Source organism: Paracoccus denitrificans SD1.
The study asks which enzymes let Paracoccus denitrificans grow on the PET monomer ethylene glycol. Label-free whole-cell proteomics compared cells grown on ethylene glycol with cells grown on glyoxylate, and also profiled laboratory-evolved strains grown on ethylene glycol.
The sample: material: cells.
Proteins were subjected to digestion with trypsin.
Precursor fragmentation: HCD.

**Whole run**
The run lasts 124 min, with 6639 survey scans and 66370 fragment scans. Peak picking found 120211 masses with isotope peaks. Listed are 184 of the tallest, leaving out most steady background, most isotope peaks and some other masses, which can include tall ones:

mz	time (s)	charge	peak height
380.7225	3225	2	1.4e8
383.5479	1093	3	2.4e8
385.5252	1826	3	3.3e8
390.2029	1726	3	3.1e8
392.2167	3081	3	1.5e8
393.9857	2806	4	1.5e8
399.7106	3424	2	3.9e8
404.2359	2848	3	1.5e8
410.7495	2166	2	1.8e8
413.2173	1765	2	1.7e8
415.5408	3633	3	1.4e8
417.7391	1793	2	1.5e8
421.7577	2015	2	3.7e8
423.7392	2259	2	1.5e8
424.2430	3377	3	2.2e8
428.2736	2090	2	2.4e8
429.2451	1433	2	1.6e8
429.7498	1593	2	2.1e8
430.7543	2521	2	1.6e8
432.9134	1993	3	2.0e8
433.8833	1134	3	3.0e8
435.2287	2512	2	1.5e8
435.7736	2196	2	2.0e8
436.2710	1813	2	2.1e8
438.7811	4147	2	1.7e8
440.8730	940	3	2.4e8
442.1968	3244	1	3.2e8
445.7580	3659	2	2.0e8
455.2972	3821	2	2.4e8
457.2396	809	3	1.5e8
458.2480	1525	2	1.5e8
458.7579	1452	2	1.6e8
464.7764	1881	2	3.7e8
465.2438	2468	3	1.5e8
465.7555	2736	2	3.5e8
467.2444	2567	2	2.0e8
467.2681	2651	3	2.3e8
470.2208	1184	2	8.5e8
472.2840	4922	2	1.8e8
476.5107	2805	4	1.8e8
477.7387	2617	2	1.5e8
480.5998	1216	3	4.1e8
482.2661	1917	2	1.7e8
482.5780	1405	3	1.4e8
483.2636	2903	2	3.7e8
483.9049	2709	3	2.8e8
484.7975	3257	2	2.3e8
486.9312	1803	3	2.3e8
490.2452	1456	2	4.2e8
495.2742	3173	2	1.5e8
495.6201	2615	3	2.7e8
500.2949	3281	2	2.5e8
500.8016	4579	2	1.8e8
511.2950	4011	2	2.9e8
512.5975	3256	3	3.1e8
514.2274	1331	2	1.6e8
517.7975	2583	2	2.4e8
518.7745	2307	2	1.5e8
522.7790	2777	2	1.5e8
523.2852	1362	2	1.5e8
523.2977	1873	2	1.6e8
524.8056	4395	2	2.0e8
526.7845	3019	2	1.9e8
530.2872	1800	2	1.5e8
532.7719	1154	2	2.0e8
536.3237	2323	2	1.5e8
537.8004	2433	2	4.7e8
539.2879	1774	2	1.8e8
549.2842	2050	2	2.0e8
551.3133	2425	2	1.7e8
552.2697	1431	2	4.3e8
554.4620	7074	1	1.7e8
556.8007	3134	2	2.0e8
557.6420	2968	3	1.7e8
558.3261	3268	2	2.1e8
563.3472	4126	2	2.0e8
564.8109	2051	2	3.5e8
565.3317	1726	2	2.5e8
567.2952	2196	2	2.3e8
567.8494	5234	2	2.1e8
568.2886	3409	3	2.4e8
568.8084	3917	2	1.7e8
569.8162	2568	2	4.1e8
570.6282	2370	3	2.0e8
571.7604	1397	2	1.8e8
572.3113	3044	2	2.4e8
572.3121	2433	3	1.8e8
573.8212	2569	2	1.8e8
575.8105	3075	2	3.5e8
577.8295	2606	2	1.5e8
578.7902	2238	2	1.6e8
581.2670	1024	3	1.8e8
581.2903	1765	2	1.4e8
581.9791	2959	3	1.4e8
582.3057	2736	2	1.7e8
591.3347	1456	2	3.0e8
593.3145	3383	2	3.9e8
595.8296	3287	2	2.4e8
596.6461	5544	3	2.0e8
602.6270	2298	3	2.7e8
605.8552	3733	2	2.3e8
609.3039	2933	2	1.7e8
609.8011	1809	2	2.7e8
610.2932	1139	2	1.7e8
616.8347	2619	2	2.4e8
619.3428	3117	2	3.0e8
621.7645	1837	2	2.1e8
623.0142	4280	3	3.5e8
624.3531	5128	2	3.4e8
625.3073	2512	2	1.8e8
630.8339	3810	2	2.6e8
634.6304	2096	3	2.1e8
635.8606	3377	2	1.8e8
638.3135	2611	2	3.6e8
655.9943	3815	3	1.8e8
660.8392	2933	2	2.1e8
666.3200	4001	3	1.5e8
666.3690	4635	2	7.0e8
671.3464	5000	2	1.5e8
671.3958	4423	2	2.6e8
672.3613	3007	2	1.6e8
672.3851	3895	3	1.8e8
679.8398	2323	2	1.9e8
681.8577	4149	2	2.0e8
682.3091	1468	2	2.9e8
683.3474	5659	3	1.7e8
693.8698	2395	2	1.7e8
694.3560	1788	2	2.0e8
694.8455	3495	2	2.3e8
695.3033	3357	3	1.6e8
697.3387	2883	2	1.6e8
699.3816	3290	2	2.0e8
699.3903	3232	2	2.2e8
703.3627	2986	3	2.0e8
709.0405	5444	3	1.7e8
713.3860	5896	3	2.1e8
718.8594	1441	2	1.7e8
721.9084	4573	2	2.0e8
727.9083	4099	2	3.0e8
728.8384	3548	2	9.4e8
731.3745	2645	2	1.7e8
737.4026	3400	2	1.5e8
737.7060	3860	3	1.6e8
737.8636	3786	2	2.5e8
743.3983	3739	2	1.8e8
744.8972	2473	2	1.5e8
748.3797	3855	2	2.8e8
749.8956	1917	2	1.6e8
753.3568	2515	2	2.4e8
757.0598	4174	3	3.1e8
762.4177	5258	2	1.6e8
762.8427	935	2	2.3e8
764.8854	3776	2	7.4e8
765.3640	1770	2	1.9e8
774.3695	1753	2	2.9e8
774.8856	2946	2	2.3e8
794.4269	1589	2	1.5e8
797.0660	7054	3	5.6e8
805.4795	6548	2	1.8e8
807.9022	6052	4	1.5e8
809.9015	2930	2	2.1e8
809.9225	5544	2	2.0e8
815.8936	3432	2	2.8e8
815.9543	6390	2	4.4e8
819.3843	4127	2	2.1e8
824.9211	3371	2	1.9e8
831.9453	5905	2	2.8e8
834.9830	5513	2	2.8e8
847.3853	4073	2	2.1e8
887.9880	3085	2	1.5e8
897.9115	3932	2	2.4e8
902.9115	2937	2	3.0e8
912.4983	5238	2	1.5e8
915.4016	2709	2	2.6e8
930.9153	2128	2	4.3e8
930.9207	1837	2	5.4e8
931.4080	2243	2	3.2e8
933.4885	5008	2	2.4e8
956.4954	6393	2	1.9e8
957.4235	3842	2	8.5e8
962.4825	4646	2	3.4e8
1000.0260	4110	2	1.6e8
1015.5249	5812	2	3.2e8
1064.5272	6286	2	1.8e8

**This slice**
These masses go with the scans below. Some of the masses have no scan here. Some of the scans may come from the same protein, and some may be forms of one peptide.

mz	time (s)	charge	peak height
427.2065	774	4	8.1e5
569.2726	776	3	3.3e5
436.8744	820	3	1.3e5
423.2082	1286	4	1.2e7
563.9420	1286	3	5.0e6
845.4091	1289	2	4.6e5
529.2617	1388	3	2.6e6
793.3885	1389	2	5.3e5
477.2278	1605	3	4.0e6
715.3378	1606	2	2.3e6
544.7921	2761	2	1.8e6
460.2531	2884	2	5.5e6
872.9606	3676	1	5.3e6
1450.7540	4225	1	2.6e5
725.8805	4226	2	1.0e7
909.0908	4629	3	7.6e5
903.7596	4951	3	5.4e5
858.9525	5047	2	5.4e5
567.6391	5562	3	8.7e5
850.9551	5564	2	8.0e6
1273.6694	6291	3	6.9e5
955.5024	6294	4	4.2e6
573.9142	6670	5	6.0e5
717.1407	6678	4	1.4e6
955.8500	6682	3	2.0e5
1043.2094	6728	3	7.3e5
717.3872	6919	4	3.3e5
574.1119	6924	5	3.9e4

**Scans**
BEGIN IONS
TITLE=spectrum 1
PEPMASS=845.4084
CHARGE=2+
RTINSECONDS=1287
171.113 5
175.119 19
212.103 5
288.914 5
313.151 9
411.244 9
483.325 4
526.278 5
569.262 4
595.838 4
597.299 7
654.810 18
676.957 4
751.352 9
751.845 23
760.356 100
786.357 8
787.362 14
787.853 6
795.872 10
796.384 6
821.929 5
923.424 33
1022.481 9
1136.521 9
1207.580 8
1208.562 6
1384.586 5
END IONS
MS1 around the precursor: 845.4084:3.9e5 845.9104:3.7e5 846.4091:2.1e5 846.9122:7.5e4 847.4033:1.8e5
Best match: VAPNTANVHMEDVHR
How sure: 0.99
Other possibilities: n/a
Interpreted peaks: y1 175.12; y3 411.24; y4 526.28; y6 786.36; y7 923.42; y8 1022.48; y9 1136.52; y10 1207.58; y11(2+) 654.81; y13(2+) 760.36; y14(2+) 795.87; b2 171.11; y13-H2O(2+) 751.35; y13-NH3(2+) 751.85; y14-NH3(2+) 787.36; internal PN 212.10; internal PNT 313.15; internal PNTANV 597.30

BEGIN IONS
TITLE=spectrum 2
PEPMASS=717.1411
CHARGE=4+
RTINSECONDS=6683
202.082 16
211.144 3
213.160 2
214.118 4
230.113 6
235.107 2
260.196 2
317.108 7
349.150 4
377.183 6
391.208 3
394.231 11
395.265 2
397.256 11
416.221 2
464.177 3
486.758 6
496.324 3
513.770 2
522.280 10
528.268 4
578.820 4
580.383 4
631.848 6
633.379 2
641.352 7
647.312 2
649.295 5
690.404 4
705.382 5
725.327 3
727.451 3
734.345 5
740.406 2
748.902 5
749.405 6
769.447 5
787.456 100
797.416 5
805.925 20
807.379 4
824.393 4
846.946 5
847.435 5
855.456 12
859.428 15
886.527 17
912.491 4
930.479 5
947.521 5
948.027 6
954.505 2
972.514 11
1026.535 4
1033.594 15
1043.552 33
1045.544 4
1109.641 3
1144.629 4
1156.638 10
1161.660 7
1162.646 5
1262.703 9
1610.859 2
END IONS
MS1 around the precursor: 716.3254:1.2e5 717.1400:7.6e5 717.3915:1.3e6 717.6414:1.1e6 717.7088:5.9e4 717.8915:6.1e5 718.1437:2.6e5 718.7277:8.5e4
Best match: NSDFGKPIIAIVNSFTQFVPGHVHLK
How sure: 0.99
Other possibilities: n/a
Interpreted peaks: y2 260.20; y3 397.26; y4 496.32; y5 633.38; y6 690.40; y7 787.46; y7(2+) 394.23; y8 886.53; y9 1033.59; y10 1161.66; y11 1262.70; y11(2+) 631.85; y12(2+) 705.38; y13(2+) 748.90; y14 1610.86; y14(2+) 805.93; y15(2+) 855.46; y17(2+) 947.52; b2 202.08; b3 317.11; b4 464.18; b6 649.30; b8 859.43; b9 972.51; b9(2+) 486.76; b10 1043.55; b10(2+) 522.28; b11 1156.64; b11(2+) 578.82; y10-NH3 1144.63; y14-NH3(2+) 797.42; y15-NH3(2+) 846.95; b9-H2O 954.51; b10-NH3 1026.54; b10-NH3(2+) 513.77; internal PI 211.14; internal IV 213.16; internal VN 214.12; internal TQ 230.11; internal SF 235.11; internal NSF 349.15; internal FTQ 377.18; internal VPGH 391.21; internal PIIA 395.27; internal PGHVH 528.27; internal PGHVHL 641.35; y13(2+) iso1 749.41; y17(2+) iso1 948.03

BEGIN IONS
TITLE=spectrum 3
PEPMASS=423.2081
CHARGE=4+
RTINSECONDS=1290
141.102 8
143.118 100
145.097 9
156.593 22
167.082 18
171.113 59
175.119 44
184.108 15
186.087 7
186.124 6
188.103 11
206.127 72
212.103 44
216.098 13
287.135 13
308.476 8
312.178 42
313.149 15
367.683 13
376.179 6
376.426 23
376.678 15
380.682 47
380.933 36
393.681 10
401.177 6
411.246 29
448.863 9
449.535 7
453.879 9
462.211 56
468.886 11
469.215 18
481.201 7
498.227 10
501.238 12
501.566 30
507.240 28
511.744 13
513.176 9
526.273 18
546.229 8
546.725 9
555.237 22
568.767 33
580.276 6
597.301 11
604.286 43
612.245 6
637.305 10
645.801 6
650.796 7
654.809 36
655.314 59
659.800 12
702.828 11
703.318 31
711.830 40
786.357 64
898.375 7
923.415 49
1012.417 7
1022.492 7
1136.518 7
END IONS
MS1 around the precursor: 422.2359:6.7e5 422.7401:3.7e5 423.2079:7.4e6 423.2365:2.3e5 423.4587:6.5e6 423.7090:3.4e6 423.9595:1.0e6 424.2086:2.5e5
The same neutral mass as scan 1, in a different charge state and at about the same time. The peaks in common include that scan's y1, y3, y4, y6, y7, y8, y9 and y11(2+).
Best match: VAPNTANVHMEDVHR
How sure: 0.99
Other possibilities: n/a
Interpreted peaks: y1 175.12; y2 312.18; y2(2+) 156.59; y3 411.25; y3(2+) 206.13; y4 526.27; y5 655.31; y6 786.36; y6(2+) 393.68; y7 923.42; y7(2+) 462.21; y7(3+) 308.48; y8 1022.49; y8(2+) 511.74; y9 1136.52; y9(2+) 568.77; y10(2+) 604.29; y11(2+) 654.81; y12(2+) 711.83; y13(3+) 507.24; y13(4+) 380.68; b2 171.11; y5-H2O 637.31; y11-H2O(2+) 645.80; y12-H2O(2+) 702.83; y12-NH3(2+) 703.32; a2 143.12; internal PN-CO 184.11; internal AN 186.09; internal NT-CO 188.10; internal PN 212.10; internal NT 216.10; internal NTA 287.14; internal PNT 313.15; internal NTAN 401.18; internal EDVH 481.20; internal PNTAN 498.23; internal HMED 513.18; internal PNTANV 597.30; y13(4+) iso1 380.93

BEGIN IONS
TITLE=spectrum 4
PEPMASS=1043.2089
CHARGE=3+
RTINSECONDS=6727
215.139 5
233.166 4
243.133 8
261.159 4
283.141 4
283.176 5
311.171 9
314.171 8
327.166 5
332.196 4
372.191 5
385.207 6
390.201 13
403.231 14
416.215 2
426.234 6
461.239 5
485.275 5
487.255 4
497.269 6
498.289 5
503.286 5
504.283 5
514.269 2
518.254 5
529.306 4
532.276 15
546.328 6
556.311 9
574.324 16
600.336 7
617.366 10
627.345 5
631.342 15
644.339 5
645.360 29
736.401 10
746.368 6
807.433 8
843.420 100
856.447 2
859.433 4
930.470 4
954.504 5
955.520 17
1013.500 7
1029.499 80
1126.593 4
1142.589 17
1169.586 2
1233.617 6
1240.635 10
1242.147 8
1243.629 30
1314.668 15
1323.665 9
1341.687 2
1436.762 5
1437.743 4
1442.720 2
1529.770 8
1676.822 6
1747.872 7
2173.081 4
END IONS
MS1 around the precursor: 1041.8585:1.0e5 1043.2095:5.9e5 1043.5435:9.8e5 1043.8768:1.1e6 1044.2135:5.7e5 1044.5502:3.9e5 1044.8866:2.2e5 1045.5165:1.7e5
Best match: ELFLAAPGGVPTQVAFSQATLWPDLDLDR
How sure: 0.99
Other possibilities: n/a
Interpreted peaks: y3 403.23; y4 518.25; y5 631.34; y6 746.37; y7 843.42; y8 1029.50; y9 1142.59; y10 1243.63; y11 1314.67; y12 1442.72; y13 1529.77; y14 1676.82; y15 1747.87; y19 2173.08; y23(2+) 1242.15; b2 243.13; b3 390.20; b4 503.29; b5 574.32; b6 645.36; b9 856.45; b10 955.52; y23-NH3(2+) 1233.62; b3-H2O 372.19; b4-H2O 485.28; b5-H2O 556.31; b6-H2O 627.35; a2 215.14; a5 546.33; a6 617.37; internal LF-CO 233.17; internal LF 261.16; internal APGG 283.14; internal PGGV 311.17; internal PTQ 327.17; internal FLA 332.20; internal VPTQ 426.23; internal PTQVA 497.27; internal PTQVAF 644.34

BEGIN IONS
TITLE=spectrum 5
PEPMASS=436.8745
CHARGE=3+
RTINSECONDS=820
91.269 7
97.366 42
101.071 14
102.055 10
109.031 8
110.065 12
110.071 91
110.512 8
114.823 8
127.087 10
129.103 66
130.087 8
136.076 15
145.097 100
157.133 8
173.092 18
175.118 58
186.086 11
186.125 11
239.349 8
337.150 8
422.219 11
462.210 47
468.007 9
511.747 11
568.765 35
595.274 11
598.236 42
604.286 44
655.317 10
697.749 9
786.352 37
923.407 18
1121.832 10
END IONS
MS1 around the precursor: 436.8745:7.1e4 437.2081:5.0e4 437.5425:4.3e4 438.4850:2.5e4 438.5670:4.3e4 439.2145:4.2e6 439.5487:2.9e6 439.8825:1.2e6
Relative to scan 1, this peptide measures about 381.20 Da lighter. Recurring here: that scan's y1, y6 and y7.
Best match: TANVHMEDVHR
How sure: 0.99
Other possibilities: n/a
Interpreted peaks: y1 175.12; y5 655.32; y6 786.35; y7 923.41; y7(2+) 462.21; y8(2+) 511.75; y9(2+) 568.77; y10(2+) 604.29; b2 173.09; y10-H2O(2+) 595.27; a2 145.10; internal AN 186.09; E immonium 102.06; H immonium 110.07

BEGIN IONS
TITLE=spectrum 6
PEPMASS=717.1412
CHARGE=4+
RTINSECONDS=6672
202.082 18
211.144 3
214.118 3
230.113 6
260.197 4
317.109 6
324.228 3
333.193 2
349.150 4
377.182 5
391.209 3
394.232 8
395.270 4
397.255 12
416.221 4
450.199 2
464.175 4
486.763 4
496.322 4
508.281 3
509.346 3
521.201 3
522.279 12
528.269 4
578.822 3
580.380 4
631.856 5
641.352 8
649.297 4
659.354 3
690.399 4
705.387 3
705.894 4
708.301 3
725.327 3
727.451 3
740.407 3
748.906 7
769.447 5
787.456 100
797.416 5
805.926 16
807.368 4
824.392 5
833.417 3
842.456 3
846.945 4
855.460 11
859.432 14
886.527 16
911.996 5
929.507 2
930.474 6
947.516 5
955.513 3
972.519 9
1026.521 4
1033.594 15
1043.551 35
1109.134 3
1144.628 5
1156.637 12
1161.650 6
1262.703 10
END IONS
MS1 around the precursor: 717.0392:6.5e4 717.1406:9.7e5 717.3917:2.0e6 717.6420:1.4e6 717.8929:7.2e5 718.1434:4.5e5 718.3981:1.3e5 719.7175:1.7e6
Same precursor as scan 2 and at about the same time. Recurring here: that scan's y10, y11, y11(2+), y12(2+), y13(2+), y14(2+), y15(2+) and y17(2+).
Best match: NSDFGKPIIAIVNSFTQFVPGHVHLK
How sure: 0.99
Other possibilities: n/a
Interpreted peaks: y2 260.20; y3 397.26; y4 496.32; y6 690.40; y7 787.46; y7(2+) 394.23; y8 886.53; y9 1033.59; y10 1161.65; y11 1262.70; y11(2+) 631.86; y12(2+) 705.39; y13(2+) 748.91; y14(2+) 805.93; y15(2+) 855.46; y16(2+) 912.00; y17(2+) 947.52; y20(2+) 1109.13; b2 202.08; b3 317.11; b4 464.18; b5 521.20; b6 649.30; b8 859.43; b9 972.52; b9(2+) 486.76; b10 1043.55; b10(2+) 522.28; b11 1156.64; b11(2+) 578.82; y10-NH3 1144.63; y14-NH3(2+) 797.42; y15-NH3(2+) 846.95; b10-NH3 1026.52; internal PI 211.14; internal VN 214.12; internal TQ 230.11; internal PII 324.23; internal FGK 333.19; internal NSF 349.15; internal FTQ 377.18; internal VPGH 391.21; internal NSFT 450.20; internal PGHVH 528.27; internal PGHVHL 641.35; y12(2+) iso1 705.89

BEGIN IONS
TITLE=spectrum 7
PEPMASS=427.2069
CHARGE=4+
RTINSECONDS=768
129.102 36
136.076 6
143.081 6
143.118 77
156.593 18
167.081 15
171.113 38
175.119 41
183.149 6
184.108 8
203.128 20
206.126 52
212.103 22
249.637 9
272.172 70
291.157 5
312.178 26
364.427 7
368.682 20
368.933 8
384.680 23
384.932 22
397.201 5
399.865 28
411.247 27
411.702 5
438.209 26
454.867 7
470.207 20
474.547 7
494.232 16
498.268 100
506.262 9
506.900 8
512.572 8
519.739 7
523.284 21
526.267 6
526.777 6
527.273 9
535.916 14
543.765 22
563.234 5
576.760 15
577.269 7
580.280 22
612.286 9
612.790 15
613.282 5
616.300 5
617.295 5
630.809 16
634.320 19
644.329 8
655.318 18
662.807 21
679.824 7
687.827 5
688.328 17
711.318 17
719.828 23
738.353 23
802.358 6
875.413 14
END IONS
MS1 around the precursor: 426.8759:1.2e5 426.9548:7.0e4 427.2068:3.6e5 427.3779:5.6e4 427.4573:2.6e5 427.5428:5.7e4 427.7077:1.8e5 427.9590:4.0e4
Against scan 3, this peptide measures about 16.00 Da heavier. Recurring here: that scan's b2, y1, y2, y2(2+), y3, y3(2+), y4 and y5. Moved by the same mass, divided by the ion's charge: that scan's y6 to 802.36, y7(2+) to 470.21, y8(2+) to 519.74, y9(2+) to 576.76, y10(2+) to 612.29.
Best match: VAPNTANVHM(ox)EDVHR
How sure: 0.99
Other possibilities: n/a
Interpreted peaks: y1 175.12; y2 312.18; y2(2+) 156.59; y3 411.25; y3(2+) 206.13; y4 526.27; y5 655.32; y6 802.36; y7(2+) 470.21; y8(2+) 519.74; y9(2+) 576.76; y10(2+) 612.29; y11(2+) 662.81; y12(2+) 719.83; y13(3+) 512.57; y13(4+) 384.68; b2 171.11; y6-CH4SO 738.35; y7-CH4SO 875.41; y7-CH4SO(2+) 438.21; y10-CH4SO(2+) 580.28; y11-CH4SO(2+) 630.81; y12-CH4SO(2+) 687.83; y12-NH3(2+) 711.32; a2 143.12; y13(4+) iso1 384.93

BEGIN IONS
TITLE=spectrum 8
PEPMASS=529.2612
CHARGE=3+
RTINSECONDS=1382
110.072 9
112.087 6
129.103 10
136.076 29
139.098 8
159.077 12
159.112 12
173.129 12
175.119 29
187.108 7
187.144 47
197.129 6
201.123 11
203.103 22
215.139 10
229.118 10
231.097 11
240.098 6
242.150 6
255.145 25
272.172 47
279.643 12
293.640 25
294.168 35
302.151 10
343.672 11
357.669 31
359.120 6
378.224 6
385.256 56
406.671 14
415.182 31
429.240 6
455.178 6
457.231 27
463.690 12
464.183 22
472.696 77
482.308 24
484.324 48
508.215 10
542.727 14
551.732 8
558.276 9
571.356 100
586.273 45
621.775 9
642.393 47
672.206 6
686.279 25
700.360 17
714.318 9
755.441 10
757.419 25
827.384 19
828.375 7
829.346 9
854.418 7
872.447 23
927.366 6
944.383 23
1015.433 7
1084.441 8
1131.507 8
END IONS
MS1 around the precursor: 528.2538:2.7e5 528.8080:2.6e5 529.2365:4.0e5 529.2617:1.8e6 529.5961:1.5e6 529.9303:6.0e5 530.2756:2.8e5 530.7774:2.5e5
Best match: RHYEQDDASVLPR
How sure: 0.99
Other possibilities: n/a
Interpreted peaks: y1 175.12; y2 272.17; y3 385.26; y4 484.32; y5 571.36; y6 642.39; y7 757.42; y8 872.45; b2 294.17; b3 457.23; b3(2+) 229.12; b4 586.27; b4(2+) 293.64; b5(2+) 357.67; b6(2+) 415.18; b7 944.38; b7(2+) 472.70; b8(2+) 508.22; b9(2+) 551.73; y2-NH3 255.15; b6-NH3(2+) 406.67; b7-NH3 927.37; b7-H2O(2+) 463.69; b7-NH3(2+) 464.18; b9-H2O 1084.44; b9-H2O(2+) 542.73; a3 429.24; a4 558.28; internal AS 159.08; internal SV-CO 159.11; internal SV 187.11; internal QDD 359.12; H immonium 110.07; R-NH3 immonium 112.09; Y immonium 136.08

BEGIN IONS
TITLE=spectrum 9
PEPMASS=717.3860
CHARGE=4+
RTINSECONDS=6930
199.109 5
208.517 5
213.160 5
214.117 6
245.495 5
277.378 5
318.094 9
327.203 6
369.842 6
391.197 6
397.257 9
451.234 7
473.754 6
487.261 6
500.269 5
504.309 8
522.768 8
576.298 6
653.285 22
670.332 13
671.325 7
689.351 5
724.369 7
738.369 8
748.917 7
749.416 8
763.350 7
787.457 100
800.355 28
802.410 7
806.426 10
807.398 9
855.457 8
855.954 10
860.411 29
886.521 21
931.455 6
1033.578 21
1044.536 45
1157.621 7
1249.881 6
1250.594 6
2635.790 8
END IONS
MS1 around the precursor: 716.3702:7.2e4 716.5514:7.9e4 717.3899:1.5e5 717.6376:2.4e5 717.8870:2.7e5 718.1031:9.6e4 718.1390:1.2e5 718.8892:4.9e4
Compared with scan 6, this peptide measures about 0.98 Da heavier. The peaks in common include that scan's y3, y7, y8, y9, y13(2+) and y15(2+). Moved by the same mass, divided by the ion's charge: scan 6's b3 to 318.09, b8 to 860.41, b9(2+) to 487.26, b10 to 1044.54, b10(2+) to 522.77.
Best match: N(deam)SDFGKPIIAIVNSFTQFVPGHVHLK
How sure: 0.85
Other possibilities: something else - 0.15
Interpreted peaks: y3 397.26; y7 787.46; y8 886.52; y9 1033.58; y13(2+) 748.92; y15(2+) 855.46; b3 318.09; b8 860.41; b9(2+) 487.26; b10 1044.54; b10(2+) 522.77; b11 1157.62; internal IV 213.16; internal VN 214.12; internal IVN 327.20; y13(2+) iso1 749.42; y15(2+) iso1 855.95

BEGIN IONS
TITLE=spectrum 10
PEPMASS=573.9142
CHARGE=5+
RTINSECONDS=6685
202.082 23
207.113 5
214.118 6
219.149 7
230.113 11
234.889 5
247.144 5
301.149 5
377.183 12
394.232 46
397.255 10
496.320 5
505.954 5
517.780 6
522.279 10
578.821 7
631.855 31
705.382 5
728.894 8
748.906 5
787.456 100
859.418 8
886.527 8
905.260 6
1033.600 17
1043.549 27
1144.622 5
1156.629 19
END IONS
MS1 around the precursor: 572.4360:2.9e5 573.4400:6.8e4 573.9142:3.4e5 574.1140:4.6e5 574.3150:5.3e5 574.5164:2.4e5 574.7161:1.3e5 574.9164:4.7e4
Same neutral mass as scan 2, at another charge and at about the same time. Shared peaks include scan 2's y4, y7, y7(2+), y8, y9, y11(2+), y12(2+) and y13(2+).
Best match: NSDFGKPIIAIVNSFTQFVPGHVHLK
How sure: 0.90
Other possibilities: n/a
Interpreted peaks: y3 397.26; y4 496.32; y7 787.46; y7(2+) 394.23; y8 886.53; y9 1033.60; y11(2+) 631.86; y12(2+) 705.38; y13(2+) 748.91; b2 202.08; b8 859.42; b10 1043.55; b10(2+) 522.28; b11 1156.63; b11(2+) 578.82; b14(2+) 728.89; y10-NH3 1144.62; internal VN 214.12; internal FV-CO 219.15; internal TQ 230.11; internal FV 247.14; internal VNS 301.15; internal FTQ 377.18

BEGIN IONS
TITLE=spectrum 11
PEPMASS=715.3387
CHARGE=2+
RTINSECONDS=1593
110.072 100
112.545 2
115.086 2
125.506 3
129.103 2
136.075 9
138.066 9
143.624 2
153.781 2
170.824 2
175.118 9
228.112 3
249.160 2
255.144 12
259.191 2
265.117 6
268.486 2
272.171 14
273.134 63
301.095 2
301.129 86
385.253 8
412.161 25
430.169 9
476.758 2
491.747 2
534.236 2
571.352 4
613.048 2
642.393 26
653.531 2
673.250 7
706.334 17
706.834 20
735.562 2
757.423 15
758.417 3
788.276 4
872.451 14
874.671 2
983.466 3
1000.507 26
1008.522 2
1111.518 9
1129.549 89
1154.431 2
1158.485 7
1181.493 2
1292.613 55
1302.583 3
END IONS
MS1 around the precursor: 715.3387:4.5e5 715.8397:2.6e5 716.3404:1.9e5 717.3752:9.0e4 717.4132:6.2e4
Compared with scan 8, this peptide measures about 156.10 Da lighter. Shared peaks include scan 8's y1, y2, y3, y5, y6, y7 and y8. Moved by the same mass: scan 8's b3 to 301.13 (b2 here), b4 to 430.17 (b3 here), b7 to 788.28 (b6 here).
Best match: HYEQDDASVLPR
How sure: 0.99
Other possibilities: n/a
Interpreted peaks: y1 175.12; y2 272.17; y3 385.25; y5 571.35; y6 642.39; y7 757.42; y8 872.45; y9 1000.51; y10 1129.55; y11 1292.61; b2 301.13; b3 430.17; b5 673.25; b6 788.28; b10 1158.49; y2-NH3 255.14; y9-NH3 983.47; y9-H2O(2+) 491.75; y10-H2O 1111.52; b3-H2O 412.16; a2 273.13; precursor-H2O(2+) 706.33; precursor-NH3(2+) 706.83; H immonium 110.07; Y immonium 136.08

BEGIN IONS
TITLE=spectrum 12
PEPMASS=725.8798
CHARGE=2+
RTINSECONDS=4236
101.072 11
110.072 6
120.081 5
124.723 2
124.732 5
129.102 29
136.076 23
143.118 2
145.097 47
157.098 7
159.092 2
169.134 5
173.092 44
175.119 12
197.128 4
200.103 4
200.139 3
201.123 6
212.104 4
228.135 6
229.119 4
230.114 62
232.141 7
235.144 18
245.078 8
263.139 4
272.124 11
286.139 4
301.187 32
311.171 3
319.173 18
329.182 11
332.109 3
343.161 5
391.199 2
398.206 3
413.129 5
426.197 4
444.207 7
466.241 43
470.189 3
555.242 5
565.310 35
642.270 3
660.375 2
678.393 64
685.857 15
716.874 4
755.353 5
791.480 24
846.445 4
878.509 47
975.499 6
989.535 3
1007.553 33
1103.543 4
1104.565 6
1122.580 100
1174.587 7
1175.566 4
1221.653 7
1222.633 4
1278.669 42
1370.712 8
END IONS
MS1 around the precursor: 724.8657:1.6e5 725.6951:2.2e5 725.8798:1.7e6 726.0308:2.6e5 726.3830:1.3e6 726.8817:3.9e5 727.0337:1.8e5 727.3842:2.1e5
Best match: TAGVDESILVFSGR
How sure: 0.99
Other possibilities: n/a
Interpreted peaks: y1 175.12; y2 232.14; y3 319.17; y4 466.24; y5 565.31; y6 678.39; y7 791.48; y8 878.51; y9 1007.55; y10 1122.58; y11 1221.65; y12 1278.67; b2 173.09; b3 230.11; b4 329.18; b5 444.21; y9-H2O 989.54; y10-H2O 1104.57; b3-H2O 212.10; b4-H2O 311.17; b5-H2O 426.20; b6-H2O 555.24; b7-H2O 642.27; b8-H2O 755.35; a2 145.10; a4 301.19; precursor-H2O(2+) 716.87; internal GV-CO 129.10; internal GV 157.10; internal SI 201.12; internal AGV 228.14; internal DE 245.08; internal GVD 272.12; internal DES 332.11; internal AGVD 343.16; internal VFSG 391.20; F immonium 120.08

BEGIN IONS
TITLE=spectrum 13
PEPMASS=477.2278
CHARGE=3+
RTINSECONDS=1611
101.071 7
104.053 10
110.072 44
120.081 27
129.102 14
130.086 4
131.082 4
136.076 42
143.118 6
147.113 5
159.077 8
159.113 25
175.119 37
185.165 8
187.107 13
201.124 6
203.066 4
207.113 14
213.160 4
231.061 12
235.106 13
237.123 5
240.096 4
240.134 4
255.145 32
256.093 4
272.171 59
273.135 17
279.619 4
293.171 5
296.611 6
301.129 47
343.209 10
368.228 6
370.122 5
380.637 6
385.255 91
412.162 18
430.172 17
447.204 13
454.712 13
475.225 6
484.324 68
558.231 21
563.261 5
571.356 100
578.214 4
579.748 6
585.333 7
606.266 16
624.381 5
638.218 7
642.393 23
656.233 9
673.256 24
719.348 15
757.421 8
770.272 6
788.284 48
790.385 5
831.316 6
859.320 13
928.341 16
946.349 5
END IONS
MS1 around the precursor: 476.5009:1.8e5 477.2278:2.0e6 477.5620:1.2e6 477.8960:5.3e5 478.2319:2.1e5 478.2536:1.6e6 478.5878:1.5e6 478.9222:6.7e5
The same neutral mass as scan 11, at another charge and at about the same time. The peaks in common include that scan's b5, b6, y1, y2, y3, y5, y6 and y7.
Best match: HYEQDDASVLPR
How sure: 0.99
Other possibilities: n/a
Interpreted peaks: y1 175.12; y2 272.17; y3 385.26; y4 484.32; y5 571.36; y6 642.39; y7 757.42; b2 301.13; b3 430.17; b4 558.23; b4(2+) 279.62; b5 673.26; b6 788.28; b7 859.32; b8 946.35; y2-NH3 255.15; y3-NH3 368.23; y6-H2O 624.38; b3-H2O 412.16; b5-NH3 656.23; b6-H2O 770.27; b8-H2O 928.34; a2 273.14; internal AS-CO 131.08; internal AS 159.08; internal SV-CO 159.11; internal VL-CO 185.17; internal SV 187.11; internal DD-CO 203.07; internal VL 213.16; internal DD 231.06; Q immonium 101.07; H immonium 110.07; Y immonium 136.08

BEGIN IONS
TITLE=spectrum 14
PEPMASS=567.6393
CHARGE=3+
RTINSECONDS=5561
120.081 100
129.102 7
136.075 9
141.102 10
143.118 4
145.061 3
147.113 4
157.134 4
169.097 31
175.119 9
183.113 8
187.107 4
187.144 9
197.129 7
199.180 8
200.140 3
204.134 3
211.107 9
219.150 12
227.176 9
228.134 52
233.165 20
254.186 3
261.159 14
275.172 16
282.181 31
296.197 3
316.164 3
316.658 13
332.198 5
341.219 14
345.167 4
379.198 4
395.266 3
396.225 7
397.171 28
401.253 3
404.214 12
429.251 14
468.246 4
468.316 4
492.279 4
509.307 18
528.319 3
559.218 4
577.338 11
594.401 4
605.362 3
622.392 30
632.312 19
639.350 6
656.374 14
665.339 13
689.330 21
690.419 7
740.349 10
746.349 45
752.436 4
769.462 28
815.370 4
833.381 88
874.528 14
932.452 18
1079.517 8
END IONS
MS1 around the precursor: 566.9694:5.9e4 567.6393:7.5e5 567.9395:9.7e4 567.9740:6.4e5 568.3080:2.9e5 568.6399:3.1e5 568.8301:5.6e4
Best match: LNIPAIFVSGGPMEAGK
How sure: 0.99
Other possibilities: n/a
Interpreted peaks: y1 147.11; y2 204.13; y3 275.17; y4 404.21; y6 632.31; y6(2+) 316.66; y7 689.33; y7(2+) 345.17; y8 746.35; y9 833.38; y10 932.45; y11 1079.52; b2 228.13; b3 341.22; b5 509.31; b6 622.39; b7 769.46; y1-H2O 129.10; y2-NH3 187.11; y9-H2O 815.37; b2-NH3 211.11; b5-NH3 492.28; b6-NH3 605.36; b7-NH3 752.44; a2 200.14; a6 594.40; internal PA-CO 141.10; internal SG 145.06; internal PA 169.10; internal IF-CO 233.17; internal IF 261.16; internal IPA 282.18; internal AIF 332.20; internal IPAI 395.27; internal NIPA 396.23; internal PAIF 429.25; internal PAIFV 528.32; F immonium 120.08

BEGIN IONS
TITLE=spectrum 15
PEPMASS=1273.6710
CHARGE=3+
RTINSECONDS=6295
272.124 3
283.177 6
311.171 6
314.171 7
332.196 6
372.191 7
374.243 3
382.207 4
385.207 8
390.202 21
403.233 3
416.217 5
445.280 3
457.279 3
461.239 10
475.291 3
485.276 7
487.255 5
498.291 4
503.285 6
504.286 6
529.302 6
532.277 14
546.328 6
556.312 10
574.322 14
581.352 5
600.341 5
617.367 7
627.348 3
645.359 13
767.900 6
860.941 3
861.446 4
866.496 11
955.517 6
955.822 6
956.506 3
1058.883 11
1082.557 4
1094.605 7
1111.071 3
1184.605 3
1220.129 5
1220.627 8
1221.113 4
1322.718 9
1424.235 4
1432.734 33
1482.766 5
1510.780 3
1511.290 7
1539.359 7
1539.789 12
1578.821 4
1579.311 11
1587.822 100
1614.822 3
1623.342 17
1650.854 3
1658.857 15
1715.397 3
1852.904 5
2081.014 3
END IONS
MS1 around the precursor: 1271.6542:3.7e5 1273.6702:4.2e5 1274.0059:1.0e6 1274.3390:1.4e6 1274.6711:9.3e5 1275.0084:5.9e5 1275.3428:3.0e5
Relative to scan 4, this peptide measures about 691.39 Da heavier. Recurring here: that scan's b3, b4, b5, b6 and b10. Moved by the same mass, divided by the ion's charge: that scan's y3 to 1094.61 (y9 here), y5 to 1322.72 (y11 here), y23(2+) to 1587.82 (y29(2+) here).
Best match: ELFLAAPGGVPTQVAFSQATLWPDLDLDREHGVIR
How sure: 0.90
Other possibilities: n/a
Interpreted peaks: y5 581.35; y7 866.50; y9 1094.61; y11 1322.72; y13(2+) 767.90; y14(2+) 860.94; y19(2+) 1111.07; y20(2+) 1184.61; y21(2+) 1220.13; y25(2+) 1432.73; y27(2+) 1510.78; y29(2+) 1587.82; y30(2+) 1623.34; y31(2+) 1658.86; y32(2+) 1715.40; b3 390.20; b4 503.29; b5 574.32; b6 645.36; b10 955.52; y25-NH3(2+) 1424.24; y29-H2O(2+) 1578.82; y29-NH3(2+) 1579.31; y30-NH3(2+) 1614.82; b3-H2O 372.19; b4-H2O 485.28; b5-H2O 556.31; b6-H2O 627.35; a4 475.29; a5 546.33; a6 617.37; internal PGGV 311.17; internal FLA 332.20; internal LFL 374.24; internal FLAA 403.23; internal LFLA 445.28; y14(2+) iso1 861.45; y21(2+) iso1 1220.63; y27(2+) iso1 1511.29

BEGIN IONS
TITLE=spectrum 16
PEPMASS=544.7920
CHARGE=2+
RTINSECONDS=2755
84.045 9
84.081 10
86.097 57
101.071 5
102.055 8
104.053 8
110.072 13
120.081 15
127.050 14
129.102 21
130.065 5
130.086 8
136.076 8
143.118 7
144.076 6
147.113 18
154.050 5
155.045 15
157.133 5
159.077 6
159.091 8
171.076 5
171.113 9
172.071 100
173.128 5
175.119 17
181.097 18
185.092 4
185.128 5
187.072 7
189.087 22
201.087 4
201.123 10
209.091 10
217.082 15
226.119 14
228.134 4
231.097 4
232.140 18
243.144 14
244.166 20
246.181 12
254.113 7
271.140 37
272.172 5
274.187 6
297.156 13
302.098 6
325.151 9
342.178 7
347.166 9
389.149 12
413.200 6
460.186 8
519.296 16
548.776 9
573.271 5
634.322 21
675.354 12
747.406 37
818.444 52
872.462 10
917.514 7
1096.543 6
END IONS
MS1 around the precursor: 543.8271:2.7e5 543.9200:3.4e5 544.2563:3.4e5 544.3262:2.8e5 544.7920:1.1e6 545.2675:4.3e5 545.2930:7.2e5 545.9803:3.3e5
Best match: GNVALDGCIVK
How sure: 0.90
Other possibilities: n/a
Interpreted peaks: y1 147.11; y2 246.18; y5 519.30; y6 634.32; y7 747.41; y8 818.44; y9 917.51; b2 172.07; b3 271.14; b4 342.18; y1-H2O 129.10; y1-NH3 130.09; b2-NH3 155.05; b3-NH3 254.11; b4-NH3 325.15; a2 144.08; a3 243.14; internal VA-CO 143.12; internal AL-CO 157.13; internal VA 171.11; internal AL 185.13; internal LDGC 389.15; K-NH3 immonium 84.08; L/I immonium 86.10

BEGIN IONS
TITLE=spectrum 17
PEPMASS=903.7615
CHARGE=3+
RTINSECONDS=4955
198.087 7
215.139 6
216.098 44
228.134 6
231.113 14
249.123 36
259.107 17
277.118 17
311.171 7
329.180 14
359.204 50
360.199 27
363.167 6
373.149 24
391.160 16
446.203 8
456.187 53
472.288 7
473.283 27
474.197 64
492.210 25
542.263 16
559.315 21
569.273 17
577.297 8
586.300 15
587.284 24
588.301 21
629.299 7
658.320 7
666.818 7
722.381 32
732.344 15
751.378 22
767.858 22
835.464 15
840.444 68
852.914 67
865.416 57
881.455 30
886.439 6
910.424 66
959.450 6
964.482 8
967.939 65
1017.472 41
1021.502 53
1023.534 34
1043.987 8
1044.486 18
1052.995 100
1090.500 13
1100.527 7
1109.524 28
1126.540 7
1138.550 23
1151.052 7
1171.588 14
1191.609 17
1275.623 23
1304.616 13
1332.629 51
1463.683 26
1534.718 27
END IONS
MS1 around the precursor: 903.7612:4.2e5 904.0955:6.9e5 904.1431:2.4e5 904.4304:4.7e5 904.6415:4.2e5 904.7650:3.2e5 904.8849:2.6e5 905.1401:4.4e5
Best match: EFNTIAVDDGIAMGHDGMLYSLPSR
How sure: 0.99
Other possibilities: n/a
Interpreted peaks: y3 359.20; y4 472.29; y5 559.32; y6 722.38; y7 835.46; y9 1023.53; y10 1138.55; y11 1275.62; y12 1332.63; y12(2+) 666.82; y13 1463.68; y13(2+) 732.34; y14 1534.72; y14(2+) 767.86; y16(2+) 852.91; y17(2+) 910.42; y18(2+) 967.94; y19(2+) 1017.47; y20(2+) 1053.00; y21(2+) 1109.52; b2 277.12; b3 391.16; b4 492.21; y4-NH3(2+) 228.13; y11-H2O(2+) 629.30; y20-H2O(2+) 1043.99; y20-NH3(2+) 1044.49; y21-H2O(2+) 1100.53; y22-H2O(2+) 1151.05; b2-H2O 259.11; b3-H2O 373.15; b4-H2O 474.20; b5-H2O 587.28; b6-H2O 658.32; a2 249.12; a3 363.17; internal NT-H2O 198.09; internal TI 215.14; internal NT 216.10; internal NTI-H2O 311.17; internal NTI 329.18

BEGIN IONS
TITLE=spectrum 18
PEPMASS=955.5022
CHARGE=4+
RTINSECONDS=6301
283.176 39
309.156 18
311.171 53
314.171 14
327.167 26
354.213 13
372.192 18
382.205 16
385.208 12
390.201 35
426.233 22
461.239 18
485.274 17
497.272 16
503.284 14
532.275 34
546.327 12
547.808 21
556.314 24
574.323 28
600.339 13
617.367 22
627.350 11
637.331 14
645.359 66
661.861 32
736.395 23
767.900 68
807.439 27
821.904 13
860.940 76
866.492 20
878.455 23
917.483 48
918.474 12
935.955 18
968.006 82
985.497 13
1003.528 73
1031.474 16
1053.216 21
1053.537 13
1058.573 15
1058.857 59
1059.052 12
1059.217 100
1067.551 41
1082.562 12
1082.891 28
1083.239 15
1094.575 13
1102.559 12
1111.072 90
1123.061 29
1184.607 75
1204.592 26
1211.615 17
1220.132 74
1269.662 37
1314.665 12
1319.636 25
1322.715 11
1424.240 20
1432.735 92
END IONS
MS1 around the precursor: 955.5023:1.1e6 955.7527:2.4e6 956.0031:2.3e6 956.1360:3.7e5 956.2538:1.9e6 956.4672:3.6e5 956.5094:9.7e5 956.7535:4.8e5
Same neutral mass as scan 15, at another charge and at about the same time. The peaks in common include that scan's y7, y11, y13(2+), y14(2+), y19(2+), y20(2+), y21(2+) and y25(2+).
Best match: ELFLAAPGGVPTQVAFSQATLWPDLDLDREHGVIR
How sure: 0.99
Other possibilities: n/a
Interpreted peaks: y7 866.49; y9(2+) 547.81; y11 1322.72; y11(2+) 661.86; y13(2+) 767.90; y14(2+) 860.94; y15(2+) 917.48; y16(2+) 968.01; y17(2+) 1003.53; y18(2+) 1067.55; y19(2+) 1111.07; y20(2+) 1184.61; y21(2+) 1220.13; y22(2+) 1269.66; y25(2+) 1432.74; y30(3+) 1082.56; b3 390.20; b4 503.28; b5 574.32; b6 645.36; y18-NH3(2+) 1059.05; y19-NH3(2+) 1102.56; y21-NH3(2+) 1211.62; b3-H2O 372.19; b4-H2O 485.27; b5-H2O 556.31; b6-H2O 627.35; a5 546.33; a6 617.37; internal PTQ-H2O 309.16; internal PGGV 311.17; internal PTQ 327.17; internal VPTQ 426.23; internal PTQVA 497.27; y30(3+) iso1 1082.89

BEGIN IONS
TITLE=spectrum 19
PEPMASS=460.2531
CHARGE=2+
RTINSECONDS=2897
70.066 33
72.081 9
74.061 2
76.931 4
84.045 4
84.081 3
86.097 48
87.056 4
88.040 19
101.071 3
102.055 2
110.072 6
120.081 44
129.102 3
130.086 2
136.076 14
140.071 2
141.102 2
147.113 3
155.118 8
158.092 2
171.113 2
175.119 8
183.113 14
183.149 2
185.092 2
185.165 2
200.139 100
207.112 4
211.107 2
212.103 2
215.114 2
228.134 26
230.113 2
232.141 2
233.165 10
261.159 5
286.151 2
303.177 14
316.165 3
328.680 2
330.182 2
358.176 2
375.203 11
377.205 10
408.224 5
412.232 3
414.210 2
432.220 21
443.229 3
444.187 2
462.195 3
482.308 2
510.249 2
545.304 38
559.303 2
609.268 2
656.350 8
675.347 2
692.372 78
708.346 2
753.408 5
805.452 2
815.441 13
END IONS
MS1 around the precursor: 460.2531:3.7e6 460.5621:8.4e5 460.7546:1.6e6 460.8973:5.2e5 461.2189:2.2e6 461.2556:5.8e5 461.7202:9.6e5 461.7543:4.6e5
Best match: NLFLEAGR
How sure: 0.99
Other possibilities: n/a
Interpreted peaks: y1 175.12; y2 232.14; y3 303.18; y4 432.22; y5 545.30; y6 692.37; y7 805.45; b2 228.13; b3 375.20; y1-NH3 158.09; y2-NH3 215.11; y3-NH3 286.15; y4-H2O 414.21; y6-NH3 675.35; b2-NH3 211.11; b3-NH3 358.18; a1 87.06; a2 200.14; internal LF-CO 233.17; internal LF 261.16; E-H2O immonium 84.05; L/I immonium 86.10; E immonium 102.06; F immonium 120.08
Further peaks fit a co-eluting peptide: QTYSFPPFHGAK, charge 3, m/z 460.56; its peaks: y1 147.11; b2 230.11; y4 412.23; y5 559.30; y6 656.35; y7 753.41

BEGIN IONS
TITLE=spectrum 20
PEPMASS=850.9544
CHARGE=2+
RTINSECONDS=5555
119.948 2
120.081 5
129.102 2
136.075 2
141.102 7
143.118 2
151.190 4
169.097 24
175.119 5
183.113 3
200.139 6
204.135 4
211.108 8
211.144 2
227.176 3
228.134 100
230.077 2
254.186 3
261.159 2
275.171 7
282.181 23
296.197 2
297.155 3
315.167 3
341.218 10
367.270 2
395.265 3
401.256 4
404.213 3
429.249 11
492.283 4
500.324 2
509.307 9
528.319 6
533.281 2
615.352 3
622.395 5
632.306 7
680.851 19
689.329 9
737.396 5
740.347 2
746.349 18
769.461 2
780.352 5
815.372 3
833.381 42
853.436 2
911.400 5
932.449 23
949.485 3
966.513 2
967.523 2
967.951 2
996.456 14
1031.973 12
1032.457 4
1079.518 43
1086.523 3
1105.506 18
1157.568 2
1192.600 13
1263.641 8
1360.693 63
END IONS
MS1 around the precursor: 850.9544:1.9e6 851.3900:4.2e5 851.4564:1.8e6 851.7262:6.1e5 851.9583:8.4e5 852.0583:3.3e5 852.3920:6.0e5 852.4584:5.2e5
Same neutral mass as scan 14, in a different charge state and at about the same time. Shared peaks include scan 14's y3, y4, y6, y7, y8, y9, y10 and y11.
Best match: LNIPAIFVSGGPMEAGK
How sure: 0.99
Other possibilities: n/a
Interpreted peaks: y2 204.14; y3 275.17; y4 404.21; y6 632.31; y7 689.33; y8 746.35; y9 833.38; y10 932.45; y11 1079.52; y12 1192.60; y13 1263.64; y14 1360.69; y14(2+) 680.85; y15(2+) 737.40; b2 228.13; b3 341.22; b5 509.31; b6 622.40; b7 769.46; y1-H2O 129.10; y9-H2O 815.37; b2-NH3 211.11; b5-NH3 492.28; a2 200.14; internal PA-CO 141.10; internal PA 169.10; internal IP 211.14; internal IF 261.16; internal IPA 282.18; internal IPAI 395.27; internal PAIF 429.25; internal PAIFV 528.32; internal PAIFVS 615.35; F immonium 120.08

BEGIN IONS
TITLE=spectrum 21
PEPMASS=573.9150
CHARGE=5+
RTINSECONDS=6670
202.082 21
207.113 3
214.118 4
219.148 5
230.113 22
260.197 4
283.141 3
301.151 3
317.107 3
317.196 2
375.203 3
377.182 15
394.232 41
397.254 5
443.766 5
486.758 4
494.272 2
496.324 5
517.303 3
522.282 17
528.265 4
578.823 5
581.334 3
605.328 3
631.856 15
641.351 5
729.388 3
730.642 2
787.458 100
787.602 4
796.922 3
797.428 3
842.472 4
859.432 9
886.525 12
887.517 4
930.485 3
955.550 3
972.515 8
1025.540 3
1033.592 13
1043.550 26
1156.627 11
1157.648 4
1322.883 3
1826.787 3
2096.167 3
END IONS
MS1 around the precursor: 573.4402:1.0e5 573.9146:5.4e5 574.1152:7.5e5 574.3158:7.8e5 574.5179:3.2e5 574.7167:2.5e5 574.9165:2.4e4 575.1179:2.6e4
The same neutral mass as scan 6, at another charge and at about the same time. Recurring here: scan 6's y2, y3, y4, y7, y7(2+), y8, y9 and y11(2+).
Best match: NSDFGKPIIAIVNSFTQFVPGHVHLK
How sure: 0.99
Other possibilities: n/a
Interpreted peaks: y2 260.20; y3 397.25; y4 496.32; y5(2+) 317.20; y7 787.46; y7(2+) 394.23; y8 886.53; y8(2+) 443.77; y9 1033.59; y9(2+) 517.30; y10(2+) 581.33; y11(2+) 631.86; b2 202.08; b3 317.11; b8 859.43; b9 972.52; b9(2+) 486.76; b10 1043.55; b10(2+) 522.28; b11 1156.63; b11(2+) 578.82; y14-H2O(2+) 796.92; b10-H2O 1025.54; internal VN 214.12; internal TQ 230.11; internal VNS-H2O 283.14; internal VNS 301.15; internal QFV 375.20; internal FTQ 377.18; internal PGHVH 528.27; internal PGHVHL 641.35; y14-H2O(2+) iso1 797.43

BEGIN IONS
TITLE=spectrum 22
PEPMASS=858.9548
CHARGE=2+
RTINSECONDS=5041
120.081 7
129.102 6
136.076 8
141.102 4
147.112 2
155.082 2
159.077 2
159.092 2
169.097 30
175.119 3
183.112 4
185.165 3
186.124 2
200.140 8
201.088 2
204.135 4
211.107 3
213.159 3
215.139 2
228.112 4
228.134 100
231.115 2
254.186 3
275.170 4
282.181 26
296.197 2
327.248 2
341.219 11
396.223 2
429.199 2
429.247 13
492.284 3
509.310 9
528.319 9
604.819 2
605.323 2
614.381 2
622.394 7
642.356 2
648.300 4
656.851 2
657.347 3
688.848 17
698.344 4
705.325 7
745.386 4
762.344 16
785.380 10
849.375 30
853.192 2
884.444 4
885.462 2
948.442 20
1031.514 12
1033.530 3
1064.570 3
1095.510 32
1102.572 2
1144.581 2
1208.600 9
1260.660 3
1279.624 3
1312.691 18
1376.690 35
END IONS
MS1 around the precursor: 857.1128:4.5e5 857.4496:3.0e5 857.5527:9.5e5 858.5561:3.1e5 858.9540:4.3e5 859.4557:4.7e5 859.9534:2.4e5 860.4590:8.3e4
Against scan 14, this peptide measures about 16.00 Da heavier. Shared peaks include scan 14's b2, b3, b5, b6, y1, y2 and y3. Shifted by that mass: that scan's y6 to 648.30, y7 to 705.33, y8 to 762.34, y9 to 849.38, y10 to 948.44.
Best match: LNIPAIFVSGGPM(ox)EAGK
How sure: 0.99
Other possibilities: n/a
Interpreted peaks: y1 147.11; y2 204.14; y3 275.17; y6 648.30; y7 705.33; y8 762.34; y9 849.38; y10 948.44; y11 1095.51; y12 1208.60; y13 1279.62; y14 1376.69; y14(2+) 688.85; y15(2+) 745.39; b2 228.13; b3 341.22; b5 509.31; b6 622.39; y1-H2O 129.10; y2-H2O 186.12; y8-CH4SO 698.34; y9-CH4SO 785.38; y10-CH4SO 884.44; y11-CH4SO 1031.51; y14-CH4SO 1312.69; y14-CH4SO(2+) 656.85; b2-NH3 211.11; b5-NH3 492.28; a2 200.14; internal PA-CO 141.10; internal GP 155.08; internal PA 169.10; internal EA 201.09; internal IPA 282.18; internal NIPA 396.22; internal PAIF 429.25; internal PAIFV 528.32; F immonium 120.08; y14-CH4SO(2+) iso1 657.35

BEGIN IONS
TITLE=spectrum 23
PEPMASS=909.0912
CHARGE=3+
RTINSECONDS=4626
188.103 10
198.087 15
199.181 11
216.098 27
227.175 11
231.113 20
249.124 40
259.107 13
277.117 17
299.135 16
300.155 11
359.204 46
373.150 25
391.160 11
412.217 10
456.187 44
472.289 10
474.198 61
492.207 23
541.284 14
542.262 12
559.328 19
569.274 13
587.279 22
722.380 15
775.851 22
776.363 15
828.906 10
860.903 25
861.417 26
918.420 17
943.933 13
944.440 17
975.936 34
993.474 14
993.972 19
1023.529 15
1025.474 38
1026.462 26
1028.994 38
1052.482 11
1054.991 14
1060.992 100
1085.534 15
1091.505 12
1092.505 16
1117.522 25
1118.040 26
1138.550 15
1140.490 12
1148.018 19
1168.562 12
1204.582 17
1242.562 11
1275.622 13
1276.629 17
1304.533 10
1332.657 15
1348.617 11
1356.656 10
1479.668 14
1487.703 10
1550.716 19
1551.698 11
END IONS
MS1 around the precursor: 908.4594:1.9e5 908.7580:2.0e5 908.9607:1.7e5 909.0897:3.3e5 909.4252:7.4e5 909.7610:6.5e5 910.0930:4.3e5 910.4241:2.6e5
Relative to scan 17, the neutral mass is about 15.99 Da heavier. Recurring here: that scan's y3, y4, y5, y6, y9, y10, y11 and y12. Shifted by that mass, divided by the ion's charge: scan 17's y13 to 1479.67, y14 to 1550.72, y14(2+) to 775.85, y16(2+) to 860.90, y17(2+) to 918.42.
Best match: EFNTIAVDDGIAM(ox)GHDGMLYSLPSR
How sure: 0.99
Other possibilities: n/a
Interpreted peaks: y3 359.20; y4 472.29; y5 559.33; y6 722.38; y9 1023.53; y10 1138.55; y11 1275.62; y12 1332.66; y13 1479.67; y14 1550.72; y14(2+) 775.85; y16(2+) 860.90; y17(2+) 918.42; y18(2+) 975.94; y19(2+) 1025.47; y20(2+) 1060.99; y21(2+) 1117.52; b2 277.12; b3 391.16; b4 492.21; y16-CH4SO(2+) 828.91; y18-CH4SO(2+) 943.93; y19-CH4SO(2+) 993.47; y20-CH4SO(2+) 1028.99; y20-NH3(2+) 1052.48; y21-CH4SO(2+) 1085.53; b2-H2O 259.11; b3-H2O 373.15; b4-H2O 474.20; b5-H2O 587.28; a2 249.12; internal NT-CO 188.10; internal NT-H2O 198.09; internal NT 216.10; y18-CH4SO(2+) iso1 944.44; y19-CH4SO(2+) iso1 993.97; y11 iso1 1276.63

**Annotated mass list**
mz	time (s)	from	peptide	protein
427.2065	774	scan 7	VAPNTANVHM(ox)EDVHR	ilvD
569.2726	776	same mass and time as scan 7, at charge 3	VAPNTANVHM(ox)EDVHR	ilvD
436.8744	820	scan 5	TANVHMEDVHR	ilvD
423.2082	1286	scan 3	VAPNTANVHMEDVHR	ilvD
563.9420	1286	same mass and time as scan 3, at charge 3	VAPNTANVHMEDVHR	ilvD
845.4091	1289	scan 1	VAPNTANVHMEDVHR	ilvD
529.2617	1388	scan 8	RHYEQDDASVLPR	ilvD
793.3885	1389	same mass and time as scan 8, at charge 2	RHYEQDDASVLPR	ilvD
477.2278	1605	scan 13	HYEQDDASVLPR	ilvD
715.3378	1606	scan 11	HYEQDDASVLPR	ilvD
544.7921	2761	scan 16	GNVALDGCIVK	ilvD
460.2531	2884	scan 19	NLFLEAGR	ilvD
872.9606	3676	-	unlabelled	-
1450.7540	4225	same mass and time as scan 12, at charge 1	TAGVDESILVFSGR	ilvD
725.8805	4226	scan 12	TAGVDESILVFSGR	ilvD
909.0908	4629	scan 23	EFNTIAVDDGIAM(ox)GHDGMLYSLPSR	ilvD
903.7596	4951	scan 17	EFNTIAVDDGIAMGHDGMLYSLPSR	ilvD
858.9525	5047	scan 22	LNIPAIFVSGGPM(ox)EAGK	ilvD
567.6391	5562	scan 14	LNIPAIFVSGGPMEAGK	ilvD
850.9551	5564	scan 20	LNIPAIFVSGGPMEAGK	ilvD
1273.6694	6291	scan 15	ELFLAAPGGVPTQVAFSQATLWPDLDLDREHGVIR	ilvD
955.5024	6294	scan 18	ELFLAAPGGVPTQVAFSQATLWPDLDLDREHGVIR	ilvD
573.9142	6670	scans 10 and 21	NSDFGKPIIAIVNSFTQFVPGHVHLK	ilvD
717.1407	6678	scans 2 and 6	NSDFGKPIIAIVNSFTQFVPGHVHLK	ilvD
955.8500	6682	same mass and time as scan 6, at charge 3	NSDFGKPIIAIVNSFTQFVPGHVHLK	ilvD
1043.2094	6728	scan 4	ELFLAAPGGVPTQVAFSQATLWPDLDLDR	ilvD
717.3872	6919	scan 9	N(deam)SDFGKPIIAIVNSFTQFVPGHVHLK	ilvD
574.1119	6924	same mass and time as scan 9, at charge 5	N(deam)SDFGKPIIAIVNSFTQFVPGHVHLK	ilvD

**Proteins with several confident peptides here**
- Scans 1, 2, 3, 4, 5, 6, 7, 8, 9, 10, 11, 12, 13, 14, 15, 16, 17, 18, 19, 20, 21, 22 and 23: 12 peptides of Dihydroxy-acid dehydratase (ilvD, A1B673). These scans cover residues 29-54, 73-97, 136-152, 231-238, 246-258, 315-329, 377-411 and 428-452 of its 612 residues.